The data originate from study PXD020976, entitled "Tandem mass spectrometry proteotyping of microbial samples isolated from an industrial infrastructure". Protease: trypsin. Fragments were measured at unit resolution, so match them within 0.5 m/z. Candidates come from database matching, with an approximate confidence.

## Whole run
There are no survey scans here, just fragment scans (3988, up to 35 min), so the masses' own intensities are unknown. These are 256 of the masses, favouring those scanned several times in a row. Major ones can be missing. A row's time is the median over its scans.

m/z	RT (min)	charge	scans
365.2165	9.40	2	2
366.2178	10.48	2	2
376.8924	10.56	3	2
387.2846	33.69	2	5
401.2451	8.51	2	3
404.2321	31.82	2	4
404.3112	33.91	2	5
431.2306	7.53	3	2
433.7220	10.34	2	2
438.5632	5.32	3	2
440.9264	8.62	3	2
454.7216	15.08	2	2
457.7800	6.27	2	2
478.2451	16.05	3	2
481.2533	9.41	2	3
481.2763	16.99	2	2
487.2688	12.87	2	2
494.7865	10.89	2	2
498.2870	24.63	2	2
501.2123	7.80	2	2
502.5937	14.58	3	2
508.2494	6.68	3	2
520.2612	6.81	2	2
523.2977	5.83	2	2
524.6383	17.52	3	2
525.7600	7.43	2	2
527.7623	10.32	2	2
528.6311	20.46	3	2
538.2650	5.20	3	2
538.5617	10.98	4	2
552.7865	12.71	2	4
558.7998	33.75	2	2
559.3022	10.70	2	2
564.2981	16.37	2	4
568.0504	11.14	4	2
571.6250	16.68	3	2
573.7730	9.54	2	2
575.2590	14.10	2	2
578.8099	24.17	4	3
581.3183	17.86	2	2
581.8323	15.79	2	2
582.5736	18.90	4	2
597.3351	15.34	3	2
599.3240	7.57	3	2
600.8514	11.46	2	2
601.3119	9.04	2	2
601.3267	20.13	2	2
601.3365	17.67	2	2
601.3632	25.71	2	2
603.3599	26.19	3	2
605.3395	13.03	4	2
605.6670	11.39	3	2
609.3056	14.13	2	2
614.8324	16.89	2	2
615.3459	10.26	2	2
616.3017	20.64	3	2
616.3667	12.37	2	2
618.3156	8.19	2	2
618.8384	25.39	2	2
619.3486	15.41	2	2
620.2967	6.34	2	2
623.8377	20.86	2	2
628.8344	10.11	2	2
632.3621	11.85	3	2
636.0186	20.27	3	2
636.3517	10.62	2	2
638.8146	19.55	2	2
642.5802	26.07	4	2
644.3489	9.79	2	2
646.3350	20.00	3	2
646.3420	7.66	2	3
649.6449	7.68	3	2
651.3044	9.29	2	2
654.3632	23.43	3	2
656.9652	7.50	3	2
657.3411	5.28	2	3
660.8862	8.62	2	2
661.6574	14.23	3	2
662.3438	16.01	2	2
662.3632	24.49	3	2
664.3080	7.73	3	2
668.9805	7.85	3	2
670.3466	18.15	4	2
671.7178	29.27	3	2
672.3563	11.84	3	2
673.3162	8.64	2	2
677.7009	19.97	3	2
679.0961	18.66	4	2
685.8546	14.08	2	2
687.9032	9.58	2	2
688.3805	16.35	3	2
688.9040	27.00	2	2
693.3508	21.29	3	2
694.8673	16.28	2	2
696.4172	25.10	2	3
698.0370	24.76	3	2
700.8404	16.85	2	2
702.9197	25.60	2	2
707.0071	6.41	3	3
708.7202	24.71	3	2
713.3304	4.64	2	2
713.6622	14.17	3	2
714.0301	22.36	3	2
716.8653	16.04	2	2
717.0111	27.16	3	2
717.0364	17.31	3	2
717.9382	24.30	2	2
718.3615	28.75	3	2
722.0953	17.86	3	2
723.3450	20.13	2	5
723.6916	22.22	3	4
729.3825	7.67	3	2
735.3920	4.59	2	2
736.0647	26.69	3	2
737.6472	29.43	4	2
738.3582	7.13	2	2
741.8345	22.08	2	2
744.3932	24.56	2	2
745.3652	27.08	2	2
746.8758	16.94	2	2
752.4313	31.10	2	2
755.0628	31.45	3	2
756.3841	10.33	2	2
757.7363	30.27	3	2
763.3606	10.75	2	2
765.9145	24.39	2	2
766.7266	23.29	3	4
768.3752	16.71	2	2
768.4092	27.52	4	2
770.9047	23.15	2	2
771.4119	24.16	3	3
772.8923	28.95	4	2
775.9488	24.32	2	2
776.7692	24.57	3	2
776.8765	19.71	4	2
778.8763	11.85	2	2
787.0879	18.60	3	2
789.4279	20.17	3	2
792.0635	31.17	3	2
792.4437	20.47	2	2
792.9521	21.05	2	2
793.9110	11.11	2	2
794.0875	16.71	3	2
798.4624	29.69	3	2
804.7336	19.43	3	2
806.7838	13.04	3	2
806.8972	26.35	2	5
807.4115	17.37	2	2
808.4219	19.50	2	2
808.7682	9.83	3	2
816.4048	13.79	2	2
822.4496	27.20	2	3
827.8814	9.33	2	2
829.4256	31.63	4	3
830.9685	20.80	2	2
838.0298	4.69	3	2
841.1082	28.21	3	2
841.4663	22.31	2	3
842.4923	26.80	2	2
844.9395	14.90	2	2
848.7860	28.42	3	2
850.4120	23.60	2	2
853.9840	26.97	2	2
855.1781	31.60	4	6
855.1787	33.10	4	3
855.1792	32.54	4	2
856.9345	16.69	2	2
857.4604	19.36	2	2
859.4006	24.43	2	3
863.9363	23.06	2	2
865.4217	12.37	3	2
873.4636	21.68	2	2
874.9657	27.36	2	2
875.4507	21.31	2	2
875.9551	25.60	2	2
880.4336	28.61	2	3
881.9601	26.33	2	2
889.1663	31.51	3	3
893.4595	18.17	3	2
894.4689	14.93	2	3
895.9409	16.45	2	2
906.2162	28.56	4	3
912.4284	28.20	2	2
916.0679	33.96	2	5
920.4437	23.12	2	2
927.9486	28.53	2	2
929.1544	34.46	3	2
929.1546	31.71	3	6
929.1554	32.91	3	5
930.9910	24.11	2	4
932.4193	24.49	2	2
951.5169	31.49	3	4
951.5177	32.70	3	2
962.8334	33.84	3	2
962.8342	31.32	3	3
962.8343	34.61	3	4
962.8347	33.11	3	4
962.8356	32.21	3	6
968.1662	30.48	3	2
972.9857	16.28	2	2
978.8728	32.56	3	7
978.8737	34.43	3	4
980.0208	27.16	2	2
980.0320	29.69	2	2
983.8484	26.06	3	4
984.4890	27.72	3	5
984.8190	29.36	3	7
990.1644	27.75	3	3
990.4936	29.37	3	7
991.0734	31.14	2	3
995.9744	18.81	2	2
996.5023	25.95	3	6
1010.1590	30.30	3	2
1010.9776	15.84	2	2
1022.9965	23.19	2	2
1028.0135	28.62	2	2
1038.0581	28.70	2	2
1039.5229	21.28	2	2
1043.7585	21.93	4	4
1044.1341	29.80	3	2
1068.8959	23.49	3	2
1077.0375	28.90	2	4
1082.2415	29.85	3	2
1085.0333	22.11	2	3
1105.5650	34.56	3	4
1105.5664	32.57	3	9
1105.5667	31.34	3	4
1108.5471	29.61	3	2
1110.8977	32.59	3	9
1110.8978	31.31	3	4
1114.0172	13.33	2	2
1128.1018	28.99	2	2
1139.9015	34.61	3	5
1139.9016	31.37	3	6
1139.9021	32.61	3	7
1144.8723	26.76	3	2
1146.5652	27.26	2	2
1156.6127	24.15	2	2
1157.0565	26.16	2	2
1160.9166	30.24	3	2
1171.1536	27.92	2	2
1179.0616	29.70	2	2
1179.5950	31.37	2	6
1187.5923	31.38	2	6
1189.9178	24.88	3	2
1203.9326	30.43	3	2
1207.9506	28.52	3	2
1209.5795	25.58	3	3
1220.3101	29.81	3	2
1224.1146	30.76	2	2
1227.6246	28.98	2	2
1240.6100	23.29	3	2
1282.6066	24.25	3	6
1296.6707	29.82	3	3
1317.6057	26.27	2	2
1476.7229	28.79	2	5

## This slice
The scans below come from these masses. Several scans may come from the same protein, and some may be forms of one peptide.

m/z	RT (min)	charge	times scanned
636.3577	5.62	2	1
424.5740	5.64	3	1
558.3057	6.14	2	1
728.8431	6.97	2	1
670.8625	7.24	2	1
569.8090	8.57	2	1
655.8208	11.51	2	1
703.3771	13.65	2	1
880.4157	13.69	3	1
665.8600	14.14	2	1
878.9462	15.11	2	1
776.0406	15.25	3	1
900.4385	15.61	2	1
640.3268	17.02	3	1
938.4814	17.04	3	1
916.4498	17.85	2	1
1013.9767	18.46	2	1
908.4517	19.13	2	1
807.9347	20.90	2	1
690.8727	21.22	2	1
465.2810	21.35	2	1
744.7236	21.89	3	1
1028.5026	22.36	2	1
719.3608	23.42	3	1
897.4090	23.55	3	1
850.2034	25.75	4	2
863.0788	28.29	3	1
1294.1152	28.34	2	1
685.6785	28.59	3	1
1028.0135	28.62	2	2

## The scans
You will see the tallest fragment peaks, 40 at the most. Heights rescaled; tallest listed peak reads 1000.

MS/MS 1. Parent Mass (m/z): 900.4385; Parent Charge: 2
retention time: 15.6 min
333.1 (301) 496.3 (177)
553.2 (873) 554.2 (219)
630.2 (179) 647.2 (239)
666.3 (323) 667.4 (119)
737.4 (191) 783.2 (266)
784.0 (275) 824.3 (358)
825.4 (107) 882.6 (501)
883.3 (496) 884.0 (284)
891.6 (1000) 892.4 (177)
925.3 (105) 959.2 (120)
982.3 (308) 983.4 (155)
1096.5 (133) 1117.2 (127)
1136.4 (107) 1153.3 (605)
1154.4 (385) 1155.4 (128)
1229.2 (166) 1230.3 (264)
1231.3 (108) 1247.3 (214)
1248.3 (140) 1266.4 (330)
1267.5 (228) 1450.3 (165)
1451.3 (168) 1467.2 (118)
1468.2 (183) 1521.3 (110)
Proposed sequence: AYNGQLGNGTSALGYASR
Reliability: 99%
From: Vitamin B12 transporter BtuB (btuB_1, A0ABN9HVH6, Ralstonia pickettii)
Matched peaks:
m/z 333.1: y3
m/z 496.3: y4
m/z 553.2: y5
m/z 666.3: y6
m/z 737.4: y7
m/z 824.3: y8
m/z 925.3: y9
m/z 982.3: y10
m/z 1096.5: y11
m/z 1153.3: y12
m/z 1266.4: y13
m/z 783.2: y16^2
m/z 647.2: b6
m/z 1247.3: b13
m/z 1136.4: y12-17
m/z 630.2: b6-17
m/z 959.2: b10-17
m/z 891.6: precursor-18^2
m/z 554.2: y5 iso1
m/z 667.4: y6 iso1
m/z 825.4: y8 iso1
m/z 983.4: y10 iso1
m/z 1154.4: y12 iso1
m/z 1248.3: b13 iso1
m/z 1267.5: y13 iso1

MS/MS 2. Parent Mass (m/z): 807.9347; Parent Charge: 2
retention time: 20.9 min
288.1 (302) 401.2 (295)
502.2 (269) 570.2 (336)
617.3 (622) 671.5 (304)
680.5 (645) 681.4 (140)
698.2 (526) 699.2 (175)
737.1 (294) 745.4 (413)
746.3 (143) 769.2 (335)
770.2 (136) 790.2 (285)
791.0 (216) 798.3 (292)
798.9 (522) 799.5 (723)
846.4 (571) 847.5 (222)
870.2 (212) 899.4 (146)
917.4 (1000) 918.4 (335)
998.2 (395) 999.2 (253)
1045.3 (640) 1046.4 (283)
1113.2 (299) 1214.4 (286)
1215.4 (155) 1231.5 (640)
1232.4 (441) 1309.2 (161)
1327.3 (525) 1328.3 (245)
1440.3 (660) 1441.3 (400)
Proposed sequence: AAIQWQATQDTLLR
Reliability: 99%
From: Vitamin B12 transporter BtuB (btuB_1, A0ABN9HVH6, Ralstonia pickettii)
Matched peaks:
m/z 288.1: y2
m/z 401.2: y3
m/z 502.2: y4
m/z 617.3: y5
m/z 745.4: y6
m/z 846.4: y7
m/z 917.4: y8
m/z 1045.3: y9
m/z 1231.5: y10
m/z 680.5: y11^2
m/z 737.1: y12^2
m/z 570.2: b5
m/z 698.2: b6
m/z 769.2: b7
m/z 870.2: b8
m/z 998.2: b9
m/z 1113.2: b10
m/z 1214.4: b11
m/z 1327.3: b12
m/z 899.4: y8-18
m/z 798.9: precursor-18^2
m/z 699.2: b6 iso1
m/z 746.3: y6 iso1
m/z 770.2: b7 iso1
m/z 847.5: y7 iso1
m/z 918.4: y8 iso1
m/z 999.2: b9 iso1
m/z 1046.4: y9 iso1
m/z 1215.4: b11 iso1
m/z 1232.4: y10 iso1
m/z 1328.3: b12 iso1

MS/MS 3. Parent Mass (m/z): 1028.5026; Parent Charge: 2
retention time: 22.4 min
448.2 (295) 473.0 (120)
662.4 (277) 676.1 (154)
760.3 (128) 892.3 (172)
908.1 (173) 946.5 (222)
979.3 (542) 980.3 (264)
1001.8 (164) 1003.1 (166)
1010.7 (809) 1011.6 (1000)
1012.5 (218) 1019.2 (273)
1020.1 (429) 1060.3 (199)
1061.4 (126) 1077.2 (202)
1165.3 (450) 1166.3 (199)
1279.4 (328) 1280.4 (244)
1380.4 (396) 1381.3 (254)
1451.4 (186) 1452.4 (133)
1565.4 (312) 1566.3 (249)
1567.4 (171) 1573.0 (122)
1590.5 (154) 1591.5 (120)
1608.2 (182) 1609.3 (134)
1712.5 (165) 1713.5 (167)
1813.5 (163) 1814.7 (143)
Proposed sequence: NQTFNATNWSTETLSTLK
Reliability: 99%
From: Vitamin B12 transporter BtuB (btuB_1, A0ABN9HVH6, Ralstonia pickettii)
Matched peaks:
m/z 448.2: y4
m/z 662.4: y6
m/z 892.3: y8
m/z 979.3: y9
m/z 1165.3: y10
m/z 1279.4: y11
m/z 1380.4: y12
m/z 1451.4: y13
m/z 1565.4: y14
m/z 1712.5: y15
m/z 1813.5: y16
m/z 676.1: b6
m/z 1077.2: b9
m/z 1608.2: b14
m/z 473.0: b4-18
m/z 1060.3: b9-17
m/z 1590.5: b14-18
m/z 1019.2: precursor-18^2
m/z 1020.1: precursor-17^2
m/z 980.3: y9 iso1
m/z 1061.4: b9-17 iso1
m/z 1166.3: y10 iso1
m/z 1280.4: y11 iso1
m/z 1381.3: y12 iso1
m/z 1452.4: y13 iso1
m/z 1566.3: y14 iso1
m/z 1609.3: b14 iso1
m/z 1713.5: y15 iso1

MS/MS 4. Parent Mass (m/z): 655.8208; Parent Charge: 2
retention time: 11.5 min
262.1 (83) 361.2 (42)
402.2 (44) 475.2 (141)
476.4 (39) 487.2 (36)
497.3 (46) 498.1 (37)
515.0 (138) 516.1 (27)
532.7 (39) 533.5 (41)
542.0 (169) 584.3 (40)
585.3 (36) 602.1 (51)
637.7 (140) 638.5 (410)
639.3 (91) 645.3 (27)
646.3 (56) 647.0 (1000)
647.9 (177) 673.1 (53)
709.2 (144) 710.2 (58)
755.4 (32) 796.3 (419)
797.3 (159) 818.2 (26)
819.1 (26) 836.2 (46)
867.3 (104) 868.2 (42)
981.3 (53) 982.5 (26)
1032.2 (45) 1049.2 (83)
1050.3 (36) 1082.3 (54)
Proposed sequence: IDTNASAYNVSR
Reliability: 99%
From: Vitamin B12 transporter BtuB (btuB_1, A0ABN9HVH6, Ralstonia pickettii)
Matched peaks:
m/z 262.1: y2
m/z 361.2: y3
m/z 475.2: y4
m/z 638.5: y5
m/z 709.2: y6
m/z 796.3: y7
m/z 867.3: y8
m/z 981.3: y9
m/z 1082.3: y10
m/z 542.0: y10^2
m/z 515.0: b5
m/z 602.1: b6
m/z 673.1: b7
m/z 836.2: b8
m/z 1049.2: b10
m/z 584.3: b6-18
m/z 818.2: b8-18
m/z 487.2: a5
m/z 645.3: a7
m/z 647.0: precursor-18^2
m/z 476.4: y4 iso1
m/z 516.1: b5 iso1
m/z 639.3: y5 iso1
m/z 710.2: y6 iso1
m/z 797.3: y7 iso1
m/z 868.2: y8 iso1
m/z 982.5: y9 iso1
m/z 1050.3: b10 iso1

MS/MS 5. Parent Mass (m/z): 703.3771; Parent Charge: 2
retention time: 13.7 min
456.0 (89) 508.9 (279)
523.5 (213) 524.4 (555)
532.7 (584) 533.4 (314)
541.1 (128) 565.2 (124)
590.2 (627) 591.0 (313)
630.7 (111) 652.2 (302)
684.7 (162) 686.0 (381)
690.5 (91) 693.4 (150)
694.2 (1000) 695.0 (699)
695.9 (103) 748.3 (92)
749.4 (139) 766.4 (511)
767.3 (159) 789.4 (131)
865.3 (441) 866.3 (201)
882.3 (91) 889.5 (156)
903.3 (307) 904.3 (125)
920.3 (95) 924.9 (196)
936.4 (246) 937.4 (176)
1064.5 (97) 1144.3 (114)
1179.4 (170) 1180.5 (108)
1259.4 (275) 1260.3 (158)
Proposed sequence: LIDQAVNSFRDK
Reliability: 99%
From: DUF541 domain-containing protein (R38712_01145, A0ABN9HWN4, Ralstonia pickettii)
Matched peaks:
m/z 565.2: y4
m/z 652.2: y5
m/z 766.4: y6
m/z 865.3: y7
m/z 936.4: y8
m/z 1064.5: y9
m/z 532.7: y9^2
m/z 1179.4: y10
m/z 590.2: y10^2
m/z 541.1: b5
m/z 1259.4: b11
m/z 748.3: y6-18
m/z 694.2: precursor-18^2
m/z 767.3: y6 iso1
m/z 866.3: y7 iso1
m/z 937.4: y8 iso1
m/z 1180.5: y10 iso1
m/z 1260.3: b11 iso1

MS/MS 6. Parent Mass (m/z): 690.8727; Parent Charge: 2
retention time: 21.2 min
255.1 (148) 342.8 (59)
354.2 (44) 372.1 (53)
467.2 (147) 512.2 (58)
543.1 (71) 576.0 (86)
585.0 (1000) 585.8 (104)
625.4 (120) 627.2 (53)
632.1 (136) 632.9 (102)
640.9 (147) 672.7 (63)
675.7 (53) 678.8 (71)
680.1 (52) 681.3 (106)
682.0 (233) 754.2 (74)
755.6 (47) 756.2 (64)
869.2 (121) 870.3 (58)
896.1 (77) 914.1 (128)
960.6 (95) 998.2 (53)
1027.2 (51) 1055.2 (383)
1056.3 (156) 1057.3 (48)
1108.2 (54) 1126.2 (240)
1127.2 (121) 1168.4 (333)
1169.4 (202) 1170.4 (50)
Proposed sequence: VILGEDEGTLVHV
Reliability: 99%
From: Uridylate kinase (pyrH, A0A1C0XMY5, Ralstonia pickettii)
Matched peaks:
m/z 255.1: y2
m/z 354.2: y3
m/z 467.2: y4
m/z 625.4: y6
m/z 754.2: y7
m/z 869.2: y8
m/z 998.2: y9
m/z 1055.2: y10
m/z 1168.4: y11
m/z 585.0: y11^2
m/z 512.2: b5
m/z 627.2: b6
m/z 756.2: b7
m/z 914.1: b9
m/z 1027.2: b10
m/z 896.1: b9-18
m/z 632.1: b12^2 or y12-18^2
m/z 682.0: precursor-18^2
m/z 870.3: y8 iso1
m/z 1056.3: y10 iso1
m/z 1169.4: y11 iso1

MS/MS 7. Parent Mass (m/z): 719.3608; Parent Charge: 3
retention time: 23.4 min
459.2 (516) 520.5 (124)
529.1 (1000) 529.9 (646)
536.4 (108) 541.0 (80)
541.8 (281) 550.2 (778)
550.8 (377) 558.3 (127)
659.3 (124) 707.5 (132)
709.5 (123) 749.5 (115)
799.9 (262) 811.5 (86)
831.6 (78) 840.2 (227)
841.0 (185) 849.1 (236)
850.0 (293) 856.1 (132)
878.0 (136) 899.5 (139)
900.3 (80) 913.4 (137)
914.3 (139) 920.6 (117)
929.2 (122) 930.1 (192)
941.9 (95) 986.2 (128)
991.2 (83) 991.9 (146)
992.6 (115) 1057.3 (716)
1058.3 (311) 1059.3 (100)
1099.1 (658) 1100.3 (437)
Proposed sequence: ANLFASWHATPDWTVGAGVR
Reliability: 99%
From: Vitamin B12 transporter BtuB (btuB_1, A0ABN9HVH6, Ralstonia pickettii)
Matched peaks:
m/z 459.2: y5
m/z 558.3: y6
m/z 659.3: y7
m/z 1057.3: y10
m/z 529.1: y10^2
m/z 856.1: y16^2
m/z 929.2: y17^2
m/z 986.2: y18^2
m/z 550.2: b10^2
m/z 749.5: b13^2
m/z 799.9: b14^2
m/z 878.0: b16^2
m/z 913.4: b17^2
m/z 941.9: b18^2
m/z 991.9: b19^2
m/z 840.2: b15-18^2
m/z 1058.3: y10 iso1

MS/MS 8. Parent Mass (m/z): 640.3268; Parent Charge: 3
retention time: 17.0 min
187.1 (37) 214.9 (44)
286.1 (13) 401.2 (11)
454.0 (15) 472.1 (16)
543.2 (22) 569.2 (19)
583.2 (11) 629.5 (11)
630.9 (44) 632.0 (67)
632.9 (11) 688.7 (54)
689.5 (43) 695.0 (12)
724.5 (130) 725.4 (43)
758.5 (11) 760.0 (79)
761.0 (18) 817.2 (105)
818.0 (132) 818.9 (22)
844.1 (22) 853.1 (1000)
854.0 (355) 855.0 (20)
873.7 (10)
Proposed sequence: TLADAANPTYVDKTWPR
Reliability: 99%
From: Vitamin B12 transporter BtuB (btuB_1, A0ABN9HVH6, Ralstonia pickettii)
Matched peaks:
m/z 632.0: y10^2
m/z 688.7: y11^2
m/z 724.5: y12^2
m/z 760.0: y13^2
m/z 817.2: y14^2
m/z 853.1: y15^2
m/z 214.9: b2
m/z 543.2: b6
m/z 187.1: a2

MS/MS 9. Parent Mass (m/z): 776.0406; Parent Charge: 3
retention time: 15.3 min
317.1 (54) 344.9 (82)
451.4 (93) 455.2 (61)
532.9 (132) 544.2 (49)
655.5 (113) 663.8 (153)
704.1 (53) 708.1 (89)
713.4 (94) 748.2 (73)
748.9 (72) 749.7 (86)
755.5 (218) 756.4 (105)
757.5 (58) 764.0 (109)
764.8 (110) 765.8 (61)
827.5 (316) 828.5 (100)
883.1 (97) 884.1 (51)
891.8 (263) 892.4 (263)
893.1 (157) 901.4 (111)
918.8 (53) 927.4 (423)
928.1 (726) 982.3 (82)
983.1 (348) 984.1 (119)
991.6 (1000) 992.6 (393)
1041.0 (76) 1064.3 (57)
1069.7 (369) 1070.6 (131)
Proposed sequence: TSGVQAETGGFNIYPNTDRNGK
Reliability: 90%
From: DUF541 domain-containing protein (R38712_01145, A0ABN9HWN4, Ralstonia pickettii)
Matched peaks:
m/z 901.4: y8
m/z 451.4: y8^2
m/z 1064.3: y9
m/z 532.9: y9^2
m/z 748.2: y13^2
m/z 827.5: y15^2
m/z 891.8: y16^2
m/z 991.6: y18^2
m/z 1041.0: y19^2
m/z 1069.7: y20^2
m/z 544.2: b6
m/z 883.1: y16-18^2
m/z 455.2: b5-18
m/z 713.4: b14^2 or y20^3
m/z 927.4: y17^2 or b18^2

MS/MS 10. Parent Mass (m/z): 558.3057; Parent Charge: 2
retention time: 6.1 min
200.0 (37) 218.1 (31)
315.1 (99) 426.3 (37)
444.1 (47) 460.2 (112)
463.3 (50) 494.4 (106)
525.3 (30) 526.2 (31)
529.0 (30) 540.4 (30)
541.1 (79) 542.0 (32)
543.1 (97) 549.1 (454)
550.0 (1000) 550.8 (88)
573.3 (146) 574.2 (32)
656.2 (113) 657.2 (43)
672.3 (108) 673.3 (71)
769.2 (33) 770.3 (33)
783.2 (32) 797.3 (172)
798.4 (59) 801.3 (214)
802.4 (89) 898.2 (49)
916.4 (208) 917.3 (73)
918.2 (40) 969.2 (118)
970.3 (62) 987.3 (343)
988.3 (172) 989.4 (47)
Proposed sequence: KADEVINQAK
Reliability: 99%
From: DUF541 domain-containing protein (R38712_01145, A0ABN9HWN4, Ralstonia pickettii)
Matched peaks:
m/z 218.1: y2
m/z 460.2: y4
m/z 573.3: y5
m/z 672.3: y6
m/z 801.3: y7
m/z 916.4: y8
m/z 987.3: y9
m/z 494.4: y9^2
m/z 315.1: b3
m/z 444.1: b4
m/z 543.1: b5
m/z 656.2: b6
m/z 770.3: b7
m/z 969.2: b9
m/z 783.2: y7-18
m/z 525.3: b5-18
m/z 526.2: b5-17
m/z 549.1: precursor-18^2
m/z 574.2: y5 iso1
m/z 657.2: b6 iso1
m/z 802.4: y7 iso1
m/z 917.3: y8 iso1
m/z 988.3: y9 iso1

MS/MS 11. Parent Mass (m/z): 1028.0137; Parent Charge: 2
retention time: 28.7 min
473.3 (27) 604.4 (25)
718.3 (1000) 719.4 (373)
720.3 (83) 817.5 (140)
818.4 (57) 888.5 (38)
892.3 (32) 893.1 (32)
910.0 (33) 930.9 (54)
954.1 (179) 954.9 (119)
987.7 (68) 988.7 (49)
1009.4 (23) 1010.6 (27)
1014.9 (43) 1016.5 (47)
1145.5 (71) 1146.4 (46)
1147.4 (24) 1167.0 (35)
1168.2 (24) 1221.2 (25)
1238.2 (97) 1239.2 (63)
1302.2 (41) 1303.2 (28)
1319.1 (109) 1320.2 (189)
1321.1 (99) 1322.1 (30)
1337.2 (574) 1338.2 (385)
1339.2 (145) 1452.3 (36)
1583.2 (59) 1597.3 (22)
Proposed sequence: ANDFDFTVEQAVPYGLLR
Reliability: 90%
From: Vitamin B12 transporter BtuB (btuB_1, A0ABN9HVH6, Ralstonia pickettii)
Matched peaks:
m/z 718.3: y6
m/z 817.5: y7
m/z 888.5: y8
m/z 1016.5: y9
m/z 1145.5: y10
m/z 604.4: y5-17
m/z 892.3: b8-18
m/z 719.4: y6 iso1
m/z 818.4: y7 iso1
m/z 1146.4: y10 iso1

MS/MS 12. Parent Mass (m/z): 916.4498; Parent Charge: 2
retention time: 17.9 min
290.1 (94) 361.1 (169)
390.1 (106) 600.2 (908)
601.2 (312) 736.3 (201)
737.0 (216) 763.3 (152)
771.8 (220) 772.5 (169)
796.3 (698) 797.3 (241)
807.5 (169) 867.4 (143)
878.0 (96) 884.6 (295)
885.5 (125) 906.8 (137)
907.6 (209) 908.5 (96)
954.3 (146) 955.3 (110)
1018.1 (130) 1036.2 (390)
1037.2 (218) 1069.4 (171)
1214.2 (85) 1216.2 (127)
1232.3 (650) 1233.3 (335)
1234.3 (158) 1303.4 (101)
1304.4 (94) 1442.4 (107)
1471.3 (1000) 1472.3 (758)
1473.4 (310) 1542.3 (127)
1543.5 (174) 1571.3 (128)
Proposed sequence: M[+15.9949]AAAPASFDSAPVPIEGGK
Reliability: 99%
From: DUF541 domain-containing protein (R38712_01145, A0ABN9HWN4, Ralstonia pickettii)
Matched peaks:
m/z 390.1: y4
m/z 600.2: y6
m/z 796.3: y8
m/z 867.4: y9
m/z 954.3: y10
m/z 1069.4: y11
m/z 1216.2: y12
m/z 1303.4: y13
m/z 1471.3: y15
m/z 736.3: y15^2
m/z 771.8: y16^2
m/z 807.5: y17^2
m/z 290.1: b3
m/z 361.1: b4
m/z 763.3: b8
m/z 878.0: b9
m/z 1036.2: b11
m/z 1232.3: b13
m/z 1442.4: b15
m/z 1018.1: b11-18
m/z 1543.5: a16
m/z 907.6: precursor-18^2
m/z 601.2: y6 iso1
m/z 797.3: y8 iso1
m/z 955.3: y10 iso1
m/z 1037.2: b11 iso1
m/z 1233.3: b13 iso1
m/z 1304.4: y13 iso1
m/z 1472.3: y15 iso1

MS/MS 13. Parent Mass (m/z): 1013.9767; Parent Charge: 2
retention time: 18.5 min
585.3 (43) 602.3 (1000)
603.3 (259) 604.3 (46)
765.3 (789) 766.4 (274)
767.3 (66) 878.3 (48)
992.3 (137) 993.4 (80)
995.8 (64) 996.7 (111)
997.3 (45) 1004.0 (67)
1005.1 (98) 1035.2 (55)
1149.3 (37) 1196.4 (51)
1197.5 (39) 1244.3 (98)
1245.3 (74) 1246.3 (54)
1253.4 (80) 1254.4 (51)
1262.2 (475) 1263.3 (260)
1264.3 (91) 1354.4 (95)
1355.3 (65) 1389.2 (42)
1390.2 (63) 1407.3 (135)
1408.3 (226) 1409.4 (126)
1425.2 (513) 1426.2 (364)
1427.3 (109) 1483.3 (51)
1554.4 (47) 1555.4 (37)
Proposed sequence: TSGVQAETGGFNIYPNTDR
Reliability: 99%
From: DUF541 domain-containing protein (R38712_01145, A0ABN9HWN4, Ralstonia pickettii)
Matched peaks:
m/z 602.3: y5
m/z 765.3: y6
m/z 878.3: y7
m/z 992.3: y8
m/z 1196.4: y10
m/z 1253.4: y11
m/z 1354.4: y12
m/z 1483.3: y13
m/z 1554.4: y14
m/z 1035.2: b11
m/z 1149.3: b12
m/z 1262.2: b13
m/z 1425.2: b14
m/z 1244.3: b13-18
m/z 1407.3: b14-18
m/z 1408.3: b14-17
m/z 1005.1: precursor-18^2
m/z 603.3: y5 iso1
m/z 766.4: y6 iso1
m/z 993.4: y8 iso1
m/z 1197.5: y10 iso1
m/z 1254.4: y11 iso1
m/z 1263.3: b13 iso1
m/z 1355.3: y12 iso1
m/z 1409.4: b14-17 iso1
m/z 1426.2: b14 iso1
m/z 1555.4: y14 iso1

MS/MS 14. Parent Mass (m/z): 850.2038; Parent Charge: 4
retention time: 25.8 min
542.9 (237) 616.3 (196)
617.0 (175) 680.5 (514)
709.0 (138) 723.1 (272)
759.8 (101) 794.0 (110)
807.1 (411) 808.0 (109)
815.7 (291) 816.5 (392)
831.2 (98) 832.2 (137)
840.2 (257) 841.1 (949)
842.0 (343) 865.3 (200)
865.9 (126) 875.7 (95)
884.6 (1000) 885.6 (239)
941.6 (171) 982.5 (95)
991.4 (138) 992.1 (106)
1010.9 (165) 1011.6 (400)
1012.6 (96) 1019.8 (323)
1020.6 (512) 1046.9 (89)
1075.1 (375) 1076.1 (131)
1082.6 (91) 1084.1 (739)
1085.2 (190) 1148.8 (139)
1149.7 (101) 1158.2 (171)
Proposed sequence: AVRFPTVAELFQGTISGNTIVNNDPNLKPER
Reliability: 90%
From: Vitamin B12 transporter BtuB (btuB_1, A0ABN9HVH6, Ralstonia pickettii)
Matched peaks:
m/z 1082.6: y9
m/z 841.1: y15^2
m/z 884.6: y16^2
m/z 991.4: y18^2
m/z 1019.8: y19^2
m/z 1084.1: y20^2
m/z 542.9: b10^2
m/z 616.3: b11^2
m/z 709.0: b13^2
m/z 807.1: b15-18^2
m/z 680.5: b12^2 or y19^3

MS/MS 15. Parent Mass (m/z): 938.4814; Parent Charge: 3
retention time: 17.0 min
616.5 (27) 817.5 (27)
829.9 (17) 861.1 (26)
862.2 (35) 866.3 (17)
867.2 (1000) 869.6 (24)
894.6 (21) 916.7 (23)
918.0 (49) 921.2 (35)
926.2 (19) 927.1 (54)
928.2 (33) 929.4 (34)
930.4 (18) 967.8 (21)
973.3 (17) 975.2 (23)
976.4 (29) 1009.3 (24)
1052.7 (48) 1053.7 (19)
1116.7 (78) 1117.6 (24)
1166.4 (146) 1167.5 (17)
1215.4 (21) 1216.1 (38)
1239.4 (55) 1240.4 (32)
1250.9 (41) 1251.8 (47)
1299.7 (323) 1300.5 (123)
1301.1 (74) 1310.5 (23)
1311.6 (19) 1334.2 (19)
Proposed sequence: NTPAVVQSATADQLADRNVVTTEDAVK
Reliability: 99%
From: Vitamin B12 transporter BtuB (btuB_1, A0ABN9HVH6, Ralstonia pickettii)
Matched peaks:
m/z 616.5: y11^2
m/z 1052.7: y20^2
m/z 1116.7: y21^2
m/z 1166.4: y22^2
m/z 1299.7: y25^2
m/z 867.2: y25^3
m/z 927.1: b18^2

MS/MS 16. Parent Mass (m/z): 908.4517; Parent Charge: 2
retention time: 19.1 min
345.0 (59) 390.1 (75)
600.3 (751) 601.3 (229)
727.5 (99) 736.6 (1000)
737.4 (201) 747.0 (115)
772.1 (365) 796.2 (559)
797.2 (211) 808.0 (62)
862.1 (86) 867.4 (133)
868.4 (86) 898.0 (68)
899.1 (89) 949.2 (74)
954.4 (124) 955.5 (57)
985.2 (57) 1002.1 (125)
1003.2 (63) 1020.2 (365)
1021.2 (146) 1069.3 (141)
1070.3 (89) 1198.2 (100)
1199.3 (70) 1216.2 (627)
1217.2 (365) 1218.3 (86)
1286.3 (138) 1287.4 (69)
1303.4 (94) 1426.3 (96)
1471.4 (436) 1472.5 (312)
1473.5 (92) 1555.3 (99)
Relative to scan 12, the neutral mass is about 16.00 Da lighter. The peaks in common include scan 12's y8, y9, y10, y11, y13, y15, y15^2 and y16^2. Moved by the same mass: scan 12's b4 to 345.0, b8 to 747.0, b9 to 862.1, b11 to 1020.2, b15 to 1426.3.
Proposed sequence: MAAAPASFDSAPVPIEGGK
Reliability: 99%
From: DUF541 domain-containing protein (R38712_01145, A0ABN9HWN4, Ralstonia pickettii)
Matched peaks:
m/z 390.1: y4
m/z 796.2: y8
m/z 867.4: y9
m/z 954.4: y10
m/z 1069.3: y11
m/z 1303.4: y13
m/z 1471.4: y15
m/z 736.6: y15^2
m/z 772.1: y16^2
m/z 345.0: b4
m/z 747.0: b8
m/z 862.1: b9
m/z 949.2: b10
m/z 1020.2: b11
m/z 1426.3: b15
m/z 1555.3: b16
m/z 1286.3: y13-17
m/z 1002.1: b11-18
m/z 600.3: y6 or b7
m/z 1198.2: b13-18 or y12-18
m/z 1216.2: y12 or b13
m/z 899.1: precursor-18^2
m/z 797.2: y8 iso1
m/z 868.4: y9 iso1
m/z 955.5: y10 iso1
m/z 1003.2: b11-18 iso1
m/z 1021.2: b11 iso1
m/z 1070.3: y11 iso1
m/z 1287.4: y13-17 iso1
m/z 1472.5: y15 iso1

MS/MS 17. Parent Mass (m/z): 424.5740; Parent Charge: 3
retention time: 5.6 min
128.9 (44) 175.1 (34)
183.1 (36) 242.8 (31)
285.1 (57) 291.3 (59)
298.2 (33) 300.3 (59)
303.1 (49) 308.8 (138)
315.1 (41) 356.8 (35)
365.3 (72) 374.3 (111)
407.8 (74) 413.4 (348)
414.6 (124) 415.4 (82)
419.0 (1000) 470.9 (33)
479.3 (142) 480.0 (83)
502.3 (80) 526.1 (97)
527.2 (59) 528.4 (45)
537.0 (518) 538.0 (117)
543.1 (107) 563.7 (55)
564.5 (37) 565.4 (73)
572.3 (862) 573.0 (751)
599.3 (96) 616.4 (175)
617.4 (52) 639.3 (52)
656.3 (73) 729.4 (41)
Compared with scan 10, the neutral mass is about 156.10 Da heavier. The peaks in common include scan 10's b3, b5 and b6. Shifted by that mass, divided by the ion's charge: scan 10's y2 to 374.3 (y3 here), y4 to 616.4 (y5 here), y5 to 729.4 (y6 here), y9^2 to 572.3 (y10^2 here).
Proposed sequence: KADEVINQAKR
Reliability: 99%
From: DUF541 domain-containing protein (R38712_01145, A0ABN9HWN4, Ralstonia pickettii)
Matched peaks:
m/z 175.1: y1
m/z 374.3: y3
m/z 502.3: y4
m/z 616.4: y5
m/z 308.8: y5^2
m/z 729.4: y6
m/z 365.3: y6^2
m/z 414.6: y7^2
m/z 479.3: y8^2
m/z 537.0: y9^2
m/z 572.3: y10^2
m/z 315.1: b3
m/z 543.1: b5
m/z 656.3: b6
m/z 599.3: y5-17
m/z 183.1: b2-17
m/z 298.2: b3-17
m/z 419.0: precursor-18^3
m/z 617.4: y5 iso1

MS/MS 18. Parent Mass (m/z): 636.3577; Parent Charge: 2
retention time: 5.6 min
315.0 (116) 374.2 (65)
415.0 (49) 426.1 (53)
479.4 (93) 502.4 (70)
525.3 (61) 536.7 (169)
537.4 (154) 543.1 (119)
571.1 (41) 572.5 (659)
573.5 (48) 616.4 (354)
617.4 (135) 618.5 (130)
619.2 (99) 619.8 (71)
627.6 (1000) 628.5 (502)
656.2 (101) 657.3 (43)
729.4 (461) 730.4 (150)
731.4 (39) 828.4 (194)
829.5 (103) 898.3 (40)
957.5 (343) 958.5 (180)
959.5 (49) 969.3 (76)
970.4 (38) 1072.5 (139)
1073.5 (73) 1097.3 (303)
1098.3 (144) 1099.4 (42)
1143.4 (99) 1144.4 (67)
The same neutral mass as scan 17, in a different charge state and at about the same time. Recurring here: scan 17's y3, y4, y5, y6, y7^2, y8^2, y9^2 and y10^2.
Proposed sequence: KADEVINQAKR
Reliability: 99%
From: DUF541 domain-containing protein (R38712_01145, A0ABN9HWN4, Ralstonia pickettii)
Matched peaks:
m/z 374.2: y3
m/z 502.4: y4
m/z 616.4: y5
m/z 729.4: y6
m/z 828.4: y7
m/z 415.0: y7^2
m/z 957.5: y8
m/z 479.4: y8^2
m/z 1072.5: y9
m/z 536.7: y9^2
m/z 1143.4: y10
m/z 572.5: y10^2
m/z 315.0: b3
m/z 543.1: b5
m/z 656.2: b6
m/z 898.3: b8
m/z 969.3: b9
m/z 1097.3: b10
m/z 426.1: b4-18
m/z 525.3: b5-18
m/z 627.6: precursor-18^2
m/z 617.4: y5 iso1
m/z 657.3: b6 iso1
m/z 730.4: y6 iso1
m/z 829.5: y7 iso1
m/z 958.5: y8 iso1
m/z 970.4: b9 iso1
m/z 1073.5: y9 iso1
m/z 1098.3: b10 iso1
m/z 1144.4: y10 iso1

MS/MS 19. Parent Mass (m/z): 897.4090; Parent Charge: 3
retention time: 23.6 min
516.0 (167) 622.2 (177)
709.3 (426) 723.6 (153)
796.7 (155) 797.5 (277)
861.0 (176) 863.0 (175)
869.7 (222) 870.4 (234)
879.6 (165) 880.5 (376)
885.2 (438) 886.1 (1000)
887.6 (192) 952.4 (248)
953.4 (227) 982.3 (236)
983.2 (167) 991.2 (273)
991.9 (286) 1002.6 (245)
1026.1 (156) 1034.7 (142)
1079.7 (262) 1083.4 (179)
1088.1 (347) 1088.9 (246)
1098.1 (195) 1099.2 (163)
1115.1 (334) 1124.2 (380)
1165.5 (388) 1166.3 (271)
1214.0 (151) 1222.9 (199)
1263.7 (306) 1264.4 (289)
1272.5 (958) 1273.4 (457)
Proposed sequence: ASNTAAGNGPGTVFYGDGTGWSNFDVK
Reliability: 90%
From: Vitamin B12 transporter BtuB (btuB_1, A0ABN9HVH6, Ralstonia pickettii)
Matched peaks:
m/z 622.2: y5
m/z 709.3: y6
m/z 952.4: y8
m/z 723.6: y13^2
m/z 796.7: y14^2
m/z 1002.6: y19^2
m/z 1088.1: y21^2
m/z 991.9: b21^2
m/z 1165.5: b24^2
m/z 1222.9: b25^2
m/z 1272.5: b26^2
m/z 880.5: b11-18
m/z 861.0: b19-18^2
m/z 1026.1: b22-18^2
m/z 1263.7: b26-18^2
m/z 982.3: b12-17 or b21-18^2

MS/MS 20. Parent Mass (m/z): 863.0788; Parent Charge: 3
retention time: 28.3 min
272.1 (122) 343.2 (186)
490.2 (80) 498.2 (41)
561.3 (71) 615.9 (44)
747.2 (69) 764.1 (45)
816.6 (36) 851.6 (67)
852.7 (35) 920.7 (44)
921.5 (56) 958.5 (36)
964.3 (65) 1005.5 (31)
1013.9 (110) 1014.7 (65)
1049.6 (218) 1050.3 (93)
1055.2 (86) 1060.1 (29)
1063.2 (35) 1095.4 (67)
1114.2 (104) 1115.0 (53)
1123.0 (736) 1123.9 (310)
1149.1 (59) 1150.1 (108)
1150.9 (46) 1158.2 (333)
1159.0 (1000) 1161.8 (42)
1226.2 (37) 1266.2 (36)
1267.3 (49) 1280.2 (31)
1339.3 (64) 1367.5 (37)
Proposed sequence: SSYQGDTQTQAVFLQDAWAFAPR
Reliability: 90%
From: Vitamin B12 transporter BtuB (btuB_1, A0ABN9HVH6, Ralstonia pickettii)
Matched peaks:
m/z 272.1: y2
m/z 343.2: y3
m/z 490.2: y4
m/z 561.3: y5
m/z 747.2: y6
m/z 764.1: b14^2
m/z 1013.9: b18^2
m/z 1049.6: b19^2
m/z 1123.0: b20^2
m/z 1159.0: b21^2
m/z 1114.2: b20-18^2

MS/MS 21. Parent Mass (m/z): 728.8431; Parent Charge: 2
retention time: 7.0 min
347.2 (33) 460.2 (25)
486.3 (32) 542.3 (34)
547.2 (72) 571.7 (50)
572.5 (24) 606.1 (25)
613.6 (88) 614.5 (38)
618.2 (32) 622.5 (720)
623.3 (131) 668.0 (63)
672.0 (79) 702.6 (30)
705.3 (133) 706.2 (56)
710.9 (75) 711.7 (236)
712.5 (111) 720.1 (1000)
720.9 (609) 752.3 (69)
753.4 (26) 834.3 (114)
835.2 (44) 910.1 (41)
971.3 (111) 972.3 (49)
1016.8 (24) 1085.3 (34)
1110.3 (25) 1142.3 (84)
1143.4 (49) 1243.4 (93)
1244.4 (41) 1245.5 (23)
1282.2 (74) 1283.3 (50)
Proposed sequence: NVTGNHESASLGDR
Reliability: 99%
From: Vitamin B12 transporter BtuB (btuB_1, A0ABN9HVH6, Ralstonia pickettii)
Matched peaks:
m/z 347.2: y3
m/z 460.2: y4
m/z 547.2: y5
m/z 618.2: y6
m/z 705.3: y7
m/z 834.3: y8
m/z 971.3: y9
m/z 1085.3: y10
m/z 1142.3: y11
m/z 571.7: y11^2
m/z 1243.4: y12
m/z 622.5: y12^2
m/z 752.3: b7
m/z 606.1: b6-17
m/z 720.1: precursor-18^2
m/z 706.2: y7 iso1
m/z 753.4: b7 iso1
m/z 835.2: y8 iso1
m/z 972.3: y9 iso1
m/z 1143.4: y11 iso1
m/z 1244.4: y12 iso1

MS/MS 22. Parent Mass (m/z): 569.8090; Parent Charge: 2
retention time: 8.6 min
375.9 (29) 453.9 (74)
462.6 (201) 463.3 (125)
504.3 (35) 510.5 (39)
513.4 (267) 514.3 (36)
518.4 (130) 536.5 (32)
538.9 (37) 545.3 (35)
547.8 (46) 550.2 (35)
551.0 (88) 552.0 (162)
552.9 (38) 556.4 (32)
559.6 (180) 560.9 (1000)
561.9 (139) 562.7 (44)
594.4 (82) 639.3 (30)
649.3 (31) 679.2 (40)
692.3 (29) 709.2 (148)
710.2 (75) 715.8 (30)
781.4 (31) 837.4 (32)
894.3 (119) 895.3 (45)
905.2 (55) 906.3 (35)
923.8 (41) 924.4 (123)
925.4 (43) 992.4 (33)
Proposed sequence: ITSKDFAAASK
Reliability: 99%
From: DUF541 domain-containing protein (R38712_01145, A0ABN9HWN4, Ralstonia pickettii)
Matched peaks:
m/z 594.4: y6
m/z 709.2: y7
m/z 837.4: y8
m/z 924.4: y9
m/z 462.6: y9^2
m/z 513.4: y10^2
m/z 545.3: b5
m/z 905.2: b9
m/z 992.4: b10
m/z 560.9: precursor-18^2
m/z 710.2: y7 iso1
m/z 925.4: y9 iso1

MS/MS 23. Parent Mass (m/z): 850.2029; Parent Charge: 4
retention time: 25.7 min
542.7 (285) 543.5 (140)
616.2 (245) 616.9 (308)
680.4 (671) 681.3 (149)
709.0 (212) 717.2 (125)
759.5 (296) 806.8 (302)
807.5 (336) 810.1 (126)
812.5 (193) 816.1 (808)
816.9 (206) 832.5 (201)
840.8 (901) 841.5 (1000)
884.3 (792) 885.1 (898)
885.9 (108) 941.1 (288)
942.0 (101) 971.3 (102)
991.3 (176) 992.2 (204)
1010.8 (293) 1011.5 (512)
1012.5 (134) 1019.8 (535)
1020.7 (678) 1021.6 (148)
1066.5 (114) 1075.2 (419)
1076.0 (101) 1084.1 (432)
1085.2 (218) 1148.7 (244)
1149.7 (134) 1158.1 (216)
The same precursor as scan 14 and at about the same time. The peaks in common include scan 14's b10^2, b13^2, y15^2, y16^2, y19^2 and y20^2.
Proposed sequence: AVRFPTVAELFQGTISGNTIVNNDPNLKPER
Reliability: 90%
From: Vitamin B12 transporter BtuB (btuB_1, A0ABN9HVH6, Ralstonia pickettii)
Matched peaks:
m/z 812.5: y14^2
m/z 840.8: y15^2
m/z 884.3: y16^2
m/z 941.1: y17^2
m/z 1019.8: y19^2
m/z 1084.1: y20^2
m/z 810.1: y22^3
m/z 542.7: b10^2
m/z 709.0: b13^2
m/z 759.5: b14^2
m/z 816.1: b15^2
m/z 1148.7: y21-18^2
m/z 680.4: b12^2 or y19^3

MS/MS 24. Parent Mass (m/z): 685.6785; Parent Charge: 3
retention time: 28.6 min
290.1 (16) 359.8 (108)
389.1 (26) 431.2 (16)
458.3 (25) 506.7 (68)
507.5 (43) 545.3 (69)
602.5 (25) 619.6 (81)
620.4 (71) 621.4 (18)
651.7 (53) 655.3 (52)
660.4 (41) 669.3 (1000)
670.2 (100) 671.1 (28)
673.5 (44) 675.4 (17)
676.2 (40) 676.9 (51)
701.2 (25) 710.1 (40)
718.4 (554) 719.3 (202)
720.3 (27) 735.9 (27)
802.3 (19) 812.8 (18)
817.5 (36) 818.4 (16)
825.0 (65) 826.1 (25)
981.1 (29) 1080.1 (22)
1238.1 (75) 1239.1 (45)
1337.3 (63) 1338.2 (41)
Proposed sequence: ANDFDFTVEQAVPYGLLR
Reliability: 90%
From: Vitamin B12 transporter BtuB (btuB_1, A0ABN9HVH6, Ralstonia pickettii)
Matched peaks:
m/z 458.3: y4
m/z 718.4: y6
m/z 359.8: y6^2
m/z 817.5: y7
m/z 673.5: y12^2
m/z 710.1: b6
m/z 619.6: b11^2
m/z 669.3: b12^2
m/z 701.2: y6-17
m/z 660.4: b12-18^2
m/z 719.3: y6 iso1
m/z 818.4: y7 iso1

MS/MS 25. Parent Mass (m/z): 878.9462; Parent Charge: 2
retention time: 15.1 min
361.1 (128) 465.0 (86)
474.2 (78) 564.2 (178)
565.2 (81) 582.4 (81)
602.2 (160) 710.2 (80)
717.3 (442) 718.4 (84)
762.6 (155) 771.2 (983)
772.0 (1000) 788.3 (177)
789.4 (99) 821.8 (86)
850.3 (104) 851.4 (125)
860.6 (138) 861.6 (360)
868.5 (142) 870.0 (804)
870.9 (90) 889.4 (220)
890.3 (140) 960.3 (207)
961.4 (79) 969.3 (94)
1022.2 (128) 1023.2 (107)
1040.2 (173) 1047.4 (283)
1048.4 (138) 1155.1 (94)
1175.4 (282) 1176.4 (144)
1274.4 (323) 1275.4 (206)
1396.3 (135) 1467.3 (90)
Proposed sequence: NTPAVVQSATADQLADR
Reliability: 99%
From: Vitamin B12 transporter BtuB (btuB_1, A0ABN9HVH6, Ralstonia pickettii)
Matched peaks:
m/z 361.1: y3
m/z 474.2: y4
m/z 602.2: y5
m/z 717.3: y6
m/z 788.3: y7
m/z 889.4: y8
m/z 960.3: y9
m/z 1047.4: y10
m/z 1175.4: y11
m/z 1274.4: y12
m/z 771.2: y15^2
m/z 821.8: y16^2
m/z 582.4: b6
m/z 710.2: b7
m/z 868.5: b9
m/z 969.3: b10
m/z 1040.2: b11
m/z 465.0: b5-18
m/z 564.2: b6-18
m/z 850.3: b9-18
m/z 851.4: b9-17
m/z 870.0: precursor-18^2
m/z 718.4: y6 iso1
m/z 789.4: y7 iso1
m/z 890.3: y8 iso1
m/z 961.4: y9 iso1
m/z 1048.4: y10 iso1
m/z 1176.4: y11 iso1
m/z 1275.4: y12 iso1

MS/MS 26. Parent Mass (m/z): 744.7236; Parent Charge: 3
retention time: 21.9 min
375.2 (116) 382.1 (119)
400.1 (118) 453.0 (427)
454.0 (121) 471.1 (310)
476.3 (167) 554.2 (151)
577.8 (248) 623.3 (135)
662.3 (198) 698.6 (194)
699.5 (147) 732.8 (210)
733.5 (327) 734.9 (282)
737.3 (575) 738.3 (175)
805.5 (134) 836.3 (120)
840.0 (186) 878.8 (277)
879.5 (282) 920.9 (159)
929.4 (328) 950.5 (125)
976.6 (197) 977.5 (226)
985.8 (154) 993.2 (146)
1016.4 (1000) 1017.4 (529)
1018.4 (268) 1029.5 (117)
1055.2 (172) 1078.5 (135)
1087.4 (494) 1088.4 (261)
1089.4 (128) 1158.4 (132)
Proposed sequence: LAGQLANQMQVQNVNFTLSR
Reliability: 90%
From: DUF541 domain-containing protein (R38712_01145, A0ABN9HWN4, Ralstonia pickettii)
Matched peaks:
m/z 375.2: y3
m/z 476.3: y4
m/z 623.3: y5
m/z 737.3: y6
m/z 836.3: y7
m/z 950.5: y8
m/z 1078.5: y9
m/z 840.0: y14^2
m/z 554.2: b6
m/z 577.8: b11^2
m/z 698.6: b13^2
m/z 805.5: b15^2
m/z 878.8: b16^2
m/z 929.4: b17^2
m/z 985.8: b18^2
m/z 1029.5: b19^2
m/z 738.3: y6 iso1

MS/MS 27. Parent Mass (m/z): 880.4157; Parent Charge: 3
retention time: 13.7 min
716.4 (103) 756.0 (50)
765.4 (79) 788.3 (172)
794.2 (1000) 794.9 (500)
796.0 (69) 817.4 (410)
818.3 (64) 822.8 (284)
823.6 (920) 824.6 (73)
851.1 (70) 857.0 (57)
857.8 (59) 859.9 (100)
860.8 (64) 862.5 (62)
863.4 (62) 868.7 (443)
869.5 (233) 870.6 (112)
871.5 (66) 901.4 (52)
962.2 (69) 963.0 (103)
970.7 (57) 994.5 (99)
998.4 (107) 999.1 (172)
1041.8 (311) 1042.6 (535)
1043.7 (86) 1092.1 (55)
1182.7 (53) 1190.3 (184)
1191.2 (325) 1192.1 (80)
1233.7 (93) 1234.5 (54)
Proposed sequence: ATSPTVSGHTFTTGYHYDQYHLR
Reliability: 90%
From: Vitamin B12 transporter BtuB (btuB_1, A0ABN9HVH6, Ralstonia pickettii)
Matched peaks:
m/z 716.4: y5
m/z 994.5: y7
m/z 901.4: y14^2
m/z 998.4: y16^2
m/z 1041.8: y17^2
m/z 794.2: y20^3
m/z 823.6: b16^2

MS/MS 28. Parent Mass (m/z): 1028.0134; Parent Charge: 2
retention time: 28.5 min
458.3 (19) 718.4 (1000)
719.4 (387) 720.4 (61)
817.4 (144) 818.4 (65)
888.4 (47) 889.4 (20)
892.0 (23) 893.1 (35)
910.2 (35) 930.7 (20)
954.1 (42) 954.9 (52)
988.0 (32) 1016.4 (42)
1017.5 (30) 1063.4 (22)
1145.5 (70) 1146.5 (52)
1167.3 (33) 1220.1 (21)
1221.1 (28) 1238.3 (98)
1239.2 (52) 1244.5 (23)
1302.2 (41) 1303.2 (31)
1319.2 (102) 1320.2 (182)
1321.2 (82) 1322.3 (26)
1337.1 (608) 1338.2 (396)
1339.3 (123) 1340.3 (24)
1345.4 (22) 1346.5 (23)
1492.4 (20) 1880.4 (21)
Same precursor as scan 11 and at about the same time. Shared peaks include that scan's y6, y7, y8, y9 and y10.
Proposed sequence: ANDFDFTVEQAVPYGLLR
Reliability: 99%
From: Vitamin B12 transporter BtuB (btuB_1, A0ABN9HVH6, Ralstonia pickettii)
Matched peaks:
m/z 458.3: y4
m/z 718.4: y6
m/z 817.4: y7
m/z 888.4: y8
m/z 1016.4: y9
m/z 1145.5: y10
m/z 1244.5: y11
m/z 910.2: b8
m/z 1167.3: b10
m/z 1238.3: b11
m/z 1337.1: b12
m/z 893.1: b8-17
m/z 1319.2: b12-18
m/z 1320.2: b12-17
m/z 719.4: y6 iso1
m/z 818.4: y7 iso1
m/z 889.4: y8 iso1
m/z 1017.5: y9 iso1
m/z 1146.5: y10 iso1
m/z 1239.2: b11 iso1
m/z 1321.2: b12-17 iso1
m/z 1338.2: b12 iso1

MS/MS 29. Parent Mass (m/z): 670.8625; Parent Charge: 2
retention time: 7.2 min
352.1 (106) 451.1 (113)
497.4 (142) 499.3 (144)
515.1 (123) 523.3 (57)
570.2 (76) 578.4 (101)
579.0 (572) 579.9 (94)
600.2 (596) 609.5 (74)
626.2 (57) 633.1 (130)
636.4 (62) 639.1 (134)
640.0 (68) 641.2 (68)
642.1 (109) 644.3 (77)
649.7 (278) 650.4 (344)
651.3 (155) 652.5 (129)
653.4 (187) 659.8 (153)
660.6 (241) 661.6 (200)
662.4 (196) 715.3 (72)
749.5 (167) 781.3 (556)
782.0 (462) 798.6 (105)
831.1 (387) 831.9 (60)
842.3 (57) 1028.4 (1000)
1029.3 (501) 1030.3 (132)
Proposed sequence: LAKPSESEPVQR
Reliability: 90%
From: Ubiquinol oxidase subunit 2 (cyoA, A0A2N4TLB6, Ralstonia pickettii)
Matched peaks:
m/z 499.3: y4
m/z 715.3: y6
m/z 1028.4: y9
m/z 515.1: y9^2
m/z 579.0: y10^2
m/z 497.4: b5
m/z 626.2: b6
m/z 842.3: b8
m/z 609.5: b6-17
m/z 1029.3: y9 iso1

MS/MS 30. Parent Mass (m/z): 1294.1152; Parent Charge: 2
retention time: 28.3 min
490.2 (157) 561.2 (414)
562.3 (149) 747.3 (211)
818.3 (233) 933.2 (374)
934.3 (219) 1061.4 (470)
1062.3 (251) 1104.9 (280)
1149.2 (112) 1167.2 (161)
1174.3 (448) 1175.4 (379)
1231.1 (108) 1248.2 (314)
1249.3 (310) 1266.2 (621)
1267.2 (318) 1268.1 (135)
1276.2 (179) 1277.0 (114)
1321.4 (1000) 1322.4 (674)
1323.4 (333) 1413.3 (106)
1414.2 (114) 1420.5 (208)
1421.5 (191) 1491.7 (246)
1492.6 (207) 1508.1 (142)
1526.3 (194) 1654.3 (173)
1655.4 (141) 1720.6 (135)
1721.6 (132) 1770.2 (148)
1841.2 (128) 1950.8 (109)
Same neutral mass as scan 20, at another charge and at about the same time. The peaks in common include scan 20's y4, y5 and y6.
Proposed sequence: SSYQGDTQTQAVFLQDAWAFAPR
Reliability: 99%
From: Vitamin B12 transporter BtuB (btuB_1, A0ABN9HVH6, Ralstonia pickettii)
Matched peaks:
m/z 490.2: y4
m/z 561.2: y5
m/z 747.3: y6
m/z 818.3: y7
m/z 933.2: y8
m/z 1061.4: y9
m/z 1174.3: y10
m/z 1321.4: y11
m/z 1420.5: y12
m/z 1491.7: y13
m/z 1720.6: y15
m/z 1167.2: b11
m/z 1266.2: b12
m/z 1413.3: b13
m/z 1526.3: b14
m/z 1654.3: b15
m/z 1149.2: b11-18
m/z 1248.2: b12-18
m/z 562.3: y5 iso1
m/z 934.3: y8 iso1
m/z 1062.3: y9 iso1
m/z 1175.4: y10 iso1
m/z 1249.3: b12-18 iso1
m/z 1267.2: b12 iso1
m/z 1322.4: y11 iso1
m/z 1414.2: b13 iso1
m/z 1421.5: y12 iso1
m/z 1492.6: y13 iso1
m/z 1655.4: b15 iso1
m/z 1721.6: y15 iso1

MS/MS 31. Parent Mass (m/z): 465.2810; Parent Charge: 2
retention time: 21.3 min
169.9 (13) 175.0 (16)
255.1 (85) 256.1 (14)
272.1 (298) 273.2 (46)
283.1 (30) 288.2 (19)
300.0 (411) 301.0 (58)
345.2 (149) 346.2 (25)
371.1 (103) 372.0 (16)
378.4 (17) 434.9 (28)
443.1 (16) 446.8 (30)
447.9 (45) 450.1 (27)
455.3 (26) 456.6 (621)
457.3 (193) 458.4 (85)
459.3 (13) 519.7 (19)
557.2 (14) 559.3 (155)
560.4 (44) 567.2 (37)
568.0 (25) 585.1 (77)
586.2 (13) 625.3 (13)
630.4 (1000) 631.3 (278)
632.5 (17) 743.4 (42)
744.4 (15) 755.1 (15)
Proposed sequence: WLATLGLR
Reliability: 99%
From: Vitamin B12 transporter BtuB (btuB_1, A0ABN9HVH6, Ralstonia pickettii)
Matched peaks:
m/z 345.2: y3
m/z 559.3: y5
m/z 630.4: y6
m/z 743.4: y7
m/z 300.0: b2
m/z 371.1: b3
m/z 585.1: b5
m/z 283.1: b2-17
m/z 567.2: b5-18
m/z 272.1: a2
m/z 456.6: precursor-18^2
m/z 372.0: b3 iso1
m/z 560.4: y5 iso1
m/z 586.2: b5 iso1
m/z 631.3: y6 iso1
m/z 744.4: y7 iso1

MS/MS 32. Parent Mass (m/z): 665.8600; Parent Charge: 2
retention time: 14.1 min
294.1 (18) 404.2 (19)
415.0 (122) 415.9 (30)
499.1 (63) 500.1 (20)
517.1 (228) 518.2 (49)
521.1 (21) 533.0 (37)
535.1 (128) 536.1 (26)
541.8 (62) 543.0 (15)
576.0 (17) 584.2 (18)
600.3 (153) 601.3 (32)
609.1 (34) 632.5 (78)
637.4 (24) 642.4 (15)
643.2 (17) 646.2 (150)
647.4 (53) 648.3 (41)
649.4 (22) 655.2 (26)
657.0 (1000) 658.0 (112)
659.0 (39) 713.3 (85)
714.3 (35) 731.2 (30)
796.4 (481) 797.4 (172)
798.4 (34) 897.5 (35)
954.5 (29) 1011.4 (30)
Proposed sequence: FTAGGTPVPVTGAR
Reliability: 99%
From: Vitamin B12 transporter BtuB (btuB_1, A0ABN9HVH6, Ralstonia pickettii)
Matched peaks:
m/z 404.2: y4
m/z 600.3: y6
m/z 796.4: y8
m/z 897.5: y9
m/z 954.5: y10
m/z 541.8: y12^2
m/z 535.1: b6
m/z 731.2: b8
m/z 517.1: b6-18
m/z 713.3: b8-18
m/z 657.0: precursor-18^2
m/z 518.2: b6-18 iso1
m/z 536.1: b6 iso1
m/z 601.3: y6 iso1
m/z 714.3: b8-18 iso1
m/z 797.4: y8 iso1

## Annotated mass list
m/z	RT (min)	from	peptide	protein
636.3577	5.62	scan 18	KADEVINQAKR	DUF541 domain-containing protein (A0ABN9HWN4)
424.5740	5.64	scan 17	KADEVINQAKR	DUF541 domain-containing protein (A0ABN9HWN4)
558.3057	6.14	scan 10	KADEVINQAK	DUF541 domain-containing protein (A0ABN9HWN4)
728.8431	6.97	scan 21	NVTGNHESASLGDR	Vitamin B12 transporter BtuB (A0ABN9HVH6)
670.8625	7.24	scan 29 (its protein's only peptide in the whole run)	LAKPSESEPVQR	cyoA (rests on one peptide)
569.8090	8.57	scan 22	ITSKDFAAASK	DUF541 domain-containing protein (A0ABN9HWN4)
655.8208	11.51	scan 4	IDTNASAYNVSR	Vitamin B12 transporter BtuB (A0ABN9HVH6)
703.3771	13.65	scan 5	LIDQAVNSFRDK	DUF541 domain-containing protein (A0ABN9HWN4)
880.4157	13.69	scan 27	ATSPTVSGHTFTTGYHYDQYHLR	Vitamin B12 transporter BtuB (A0ABN9HVH6)
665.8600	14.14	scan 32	FTAGGTPVPVTGAR	Vitamin B12 transporter BtuB (A0ABN9HVH6)
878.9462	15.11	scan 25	NTPAVVQSATADQLADR	Vitamin B12 transporter BtuB (A0ABN9HVH6)
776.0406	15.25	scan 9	TSGVQAETGGFNIYPNTDRNGK	DUF541 domain-containing protein (A0ABN9HWN4)
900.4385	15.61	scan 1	AYNGQLGNGTSALGYASR	Vitamin B12 transporter BtuB (A0ABN9HVH6)
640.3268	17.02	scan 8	TLADAANPTYVDKTWPR	Vitamin B12 transporter BtuB (A0ABN9HVH6)
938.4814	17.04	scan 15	NTPAVVQSATADQLADRNVVTTEDAVK	Vitamin B12 transporter BtuB (A0ABN9HVH6)
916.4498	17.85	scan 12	M[+15.9949]AAAPASFDSAPVPIEGGK	DUF541 domain-containing protein (A0ABN9HWN4)
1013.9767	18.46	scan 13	TSGVQAETGGFNIYPNTDR	DUF541 domain-containing protein (A0ABN9HWN4)
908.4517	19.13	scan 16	MAAAPASFDSAPVPIEGGK	DUF541 domain-containing protein (A0ABN9HWN4)
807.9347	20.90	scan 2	AAIQWQATQDTLLR	Vitamin B12 transporter BtuB (A0ABN9HVH6)
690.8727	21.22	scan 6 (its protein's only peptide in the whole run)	VILGEDEGTLVHV	pyrH (rests on one peptide)
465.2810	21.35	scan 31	WLATLGLR	Vitamin B12 transporter BtuB (A0ABN9HVH6)
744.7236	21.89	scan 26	LAGQLANQMQVQNVNFTLSR	DUF541 domain-containing protein (A0ABN9HWN4)
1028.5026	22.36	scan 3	NQTFNATNWSTETLSTLK	Vitamin B12 transporter BtuB (A0ABN9HVH6)
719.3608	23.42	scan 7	ANLFASWHATPDWTVGAGVR	Vitamin B12 transporter BtuB (A0ABN9HVH6)
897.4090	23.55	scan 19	ASNTAAGNGPGTVFYGDGTGWSNFDVK	Vitamin B12 transporter BtuB (A0ABN9HVH6)
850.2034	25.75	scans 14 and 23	AVRFPTVAELFQGTISGNTIVNNDPNLKPER	Vitamin B12 transporter BtuB (A0ABN9HVH6)
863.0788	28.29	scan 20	SSYQGDTQTQAVFLQDAWAFAPR	Vitamin B12 transporter BtuB (A0ABN9HVH6)
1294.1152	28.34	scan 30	SSYQGDTQTQAVFLQDAWAFAPR	Vitamin B12 transporter BtuB (A0ABN9HVH6)
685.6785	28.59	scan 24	ANDFDFTVEQAVPYGLLR	Vitamin B12 transporter BtuB (A0ABN9HVH6)
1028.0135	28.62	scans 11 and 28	ANDFDFTVEQAVPYGLLR	Vitamin B12 transporter BtuB (A0ABN9HVH6)

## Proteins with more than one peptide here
- Scans 1, 2, 3, 4, 7, 8, 11, 14, 15, 19, 20, 21, 23, 24, 25, 27, 28, 30, 31 and 32: 16 peptides of Vitamin B12 transporter BtuB (btuB_1, A0ABN9HVH6, Ralstonia pickettii). These scans cover residues 66-92, 210-223, 252-265, 376-387, 392-490, 496-513, 522-535, 541-589, 658-674 and 680-699 of its 772 residues.
- Scans 5, 9, 10, 12, 13, 16, 17, 18, 22 and 26: 8 peptides of DUF541 domain-containing protein (R38712_01145, A0ABN9HWN4, Ralstonia pickettii). These scans cover residues 70-102, 114-144, 154-165 and 200-218 of its 233 residues.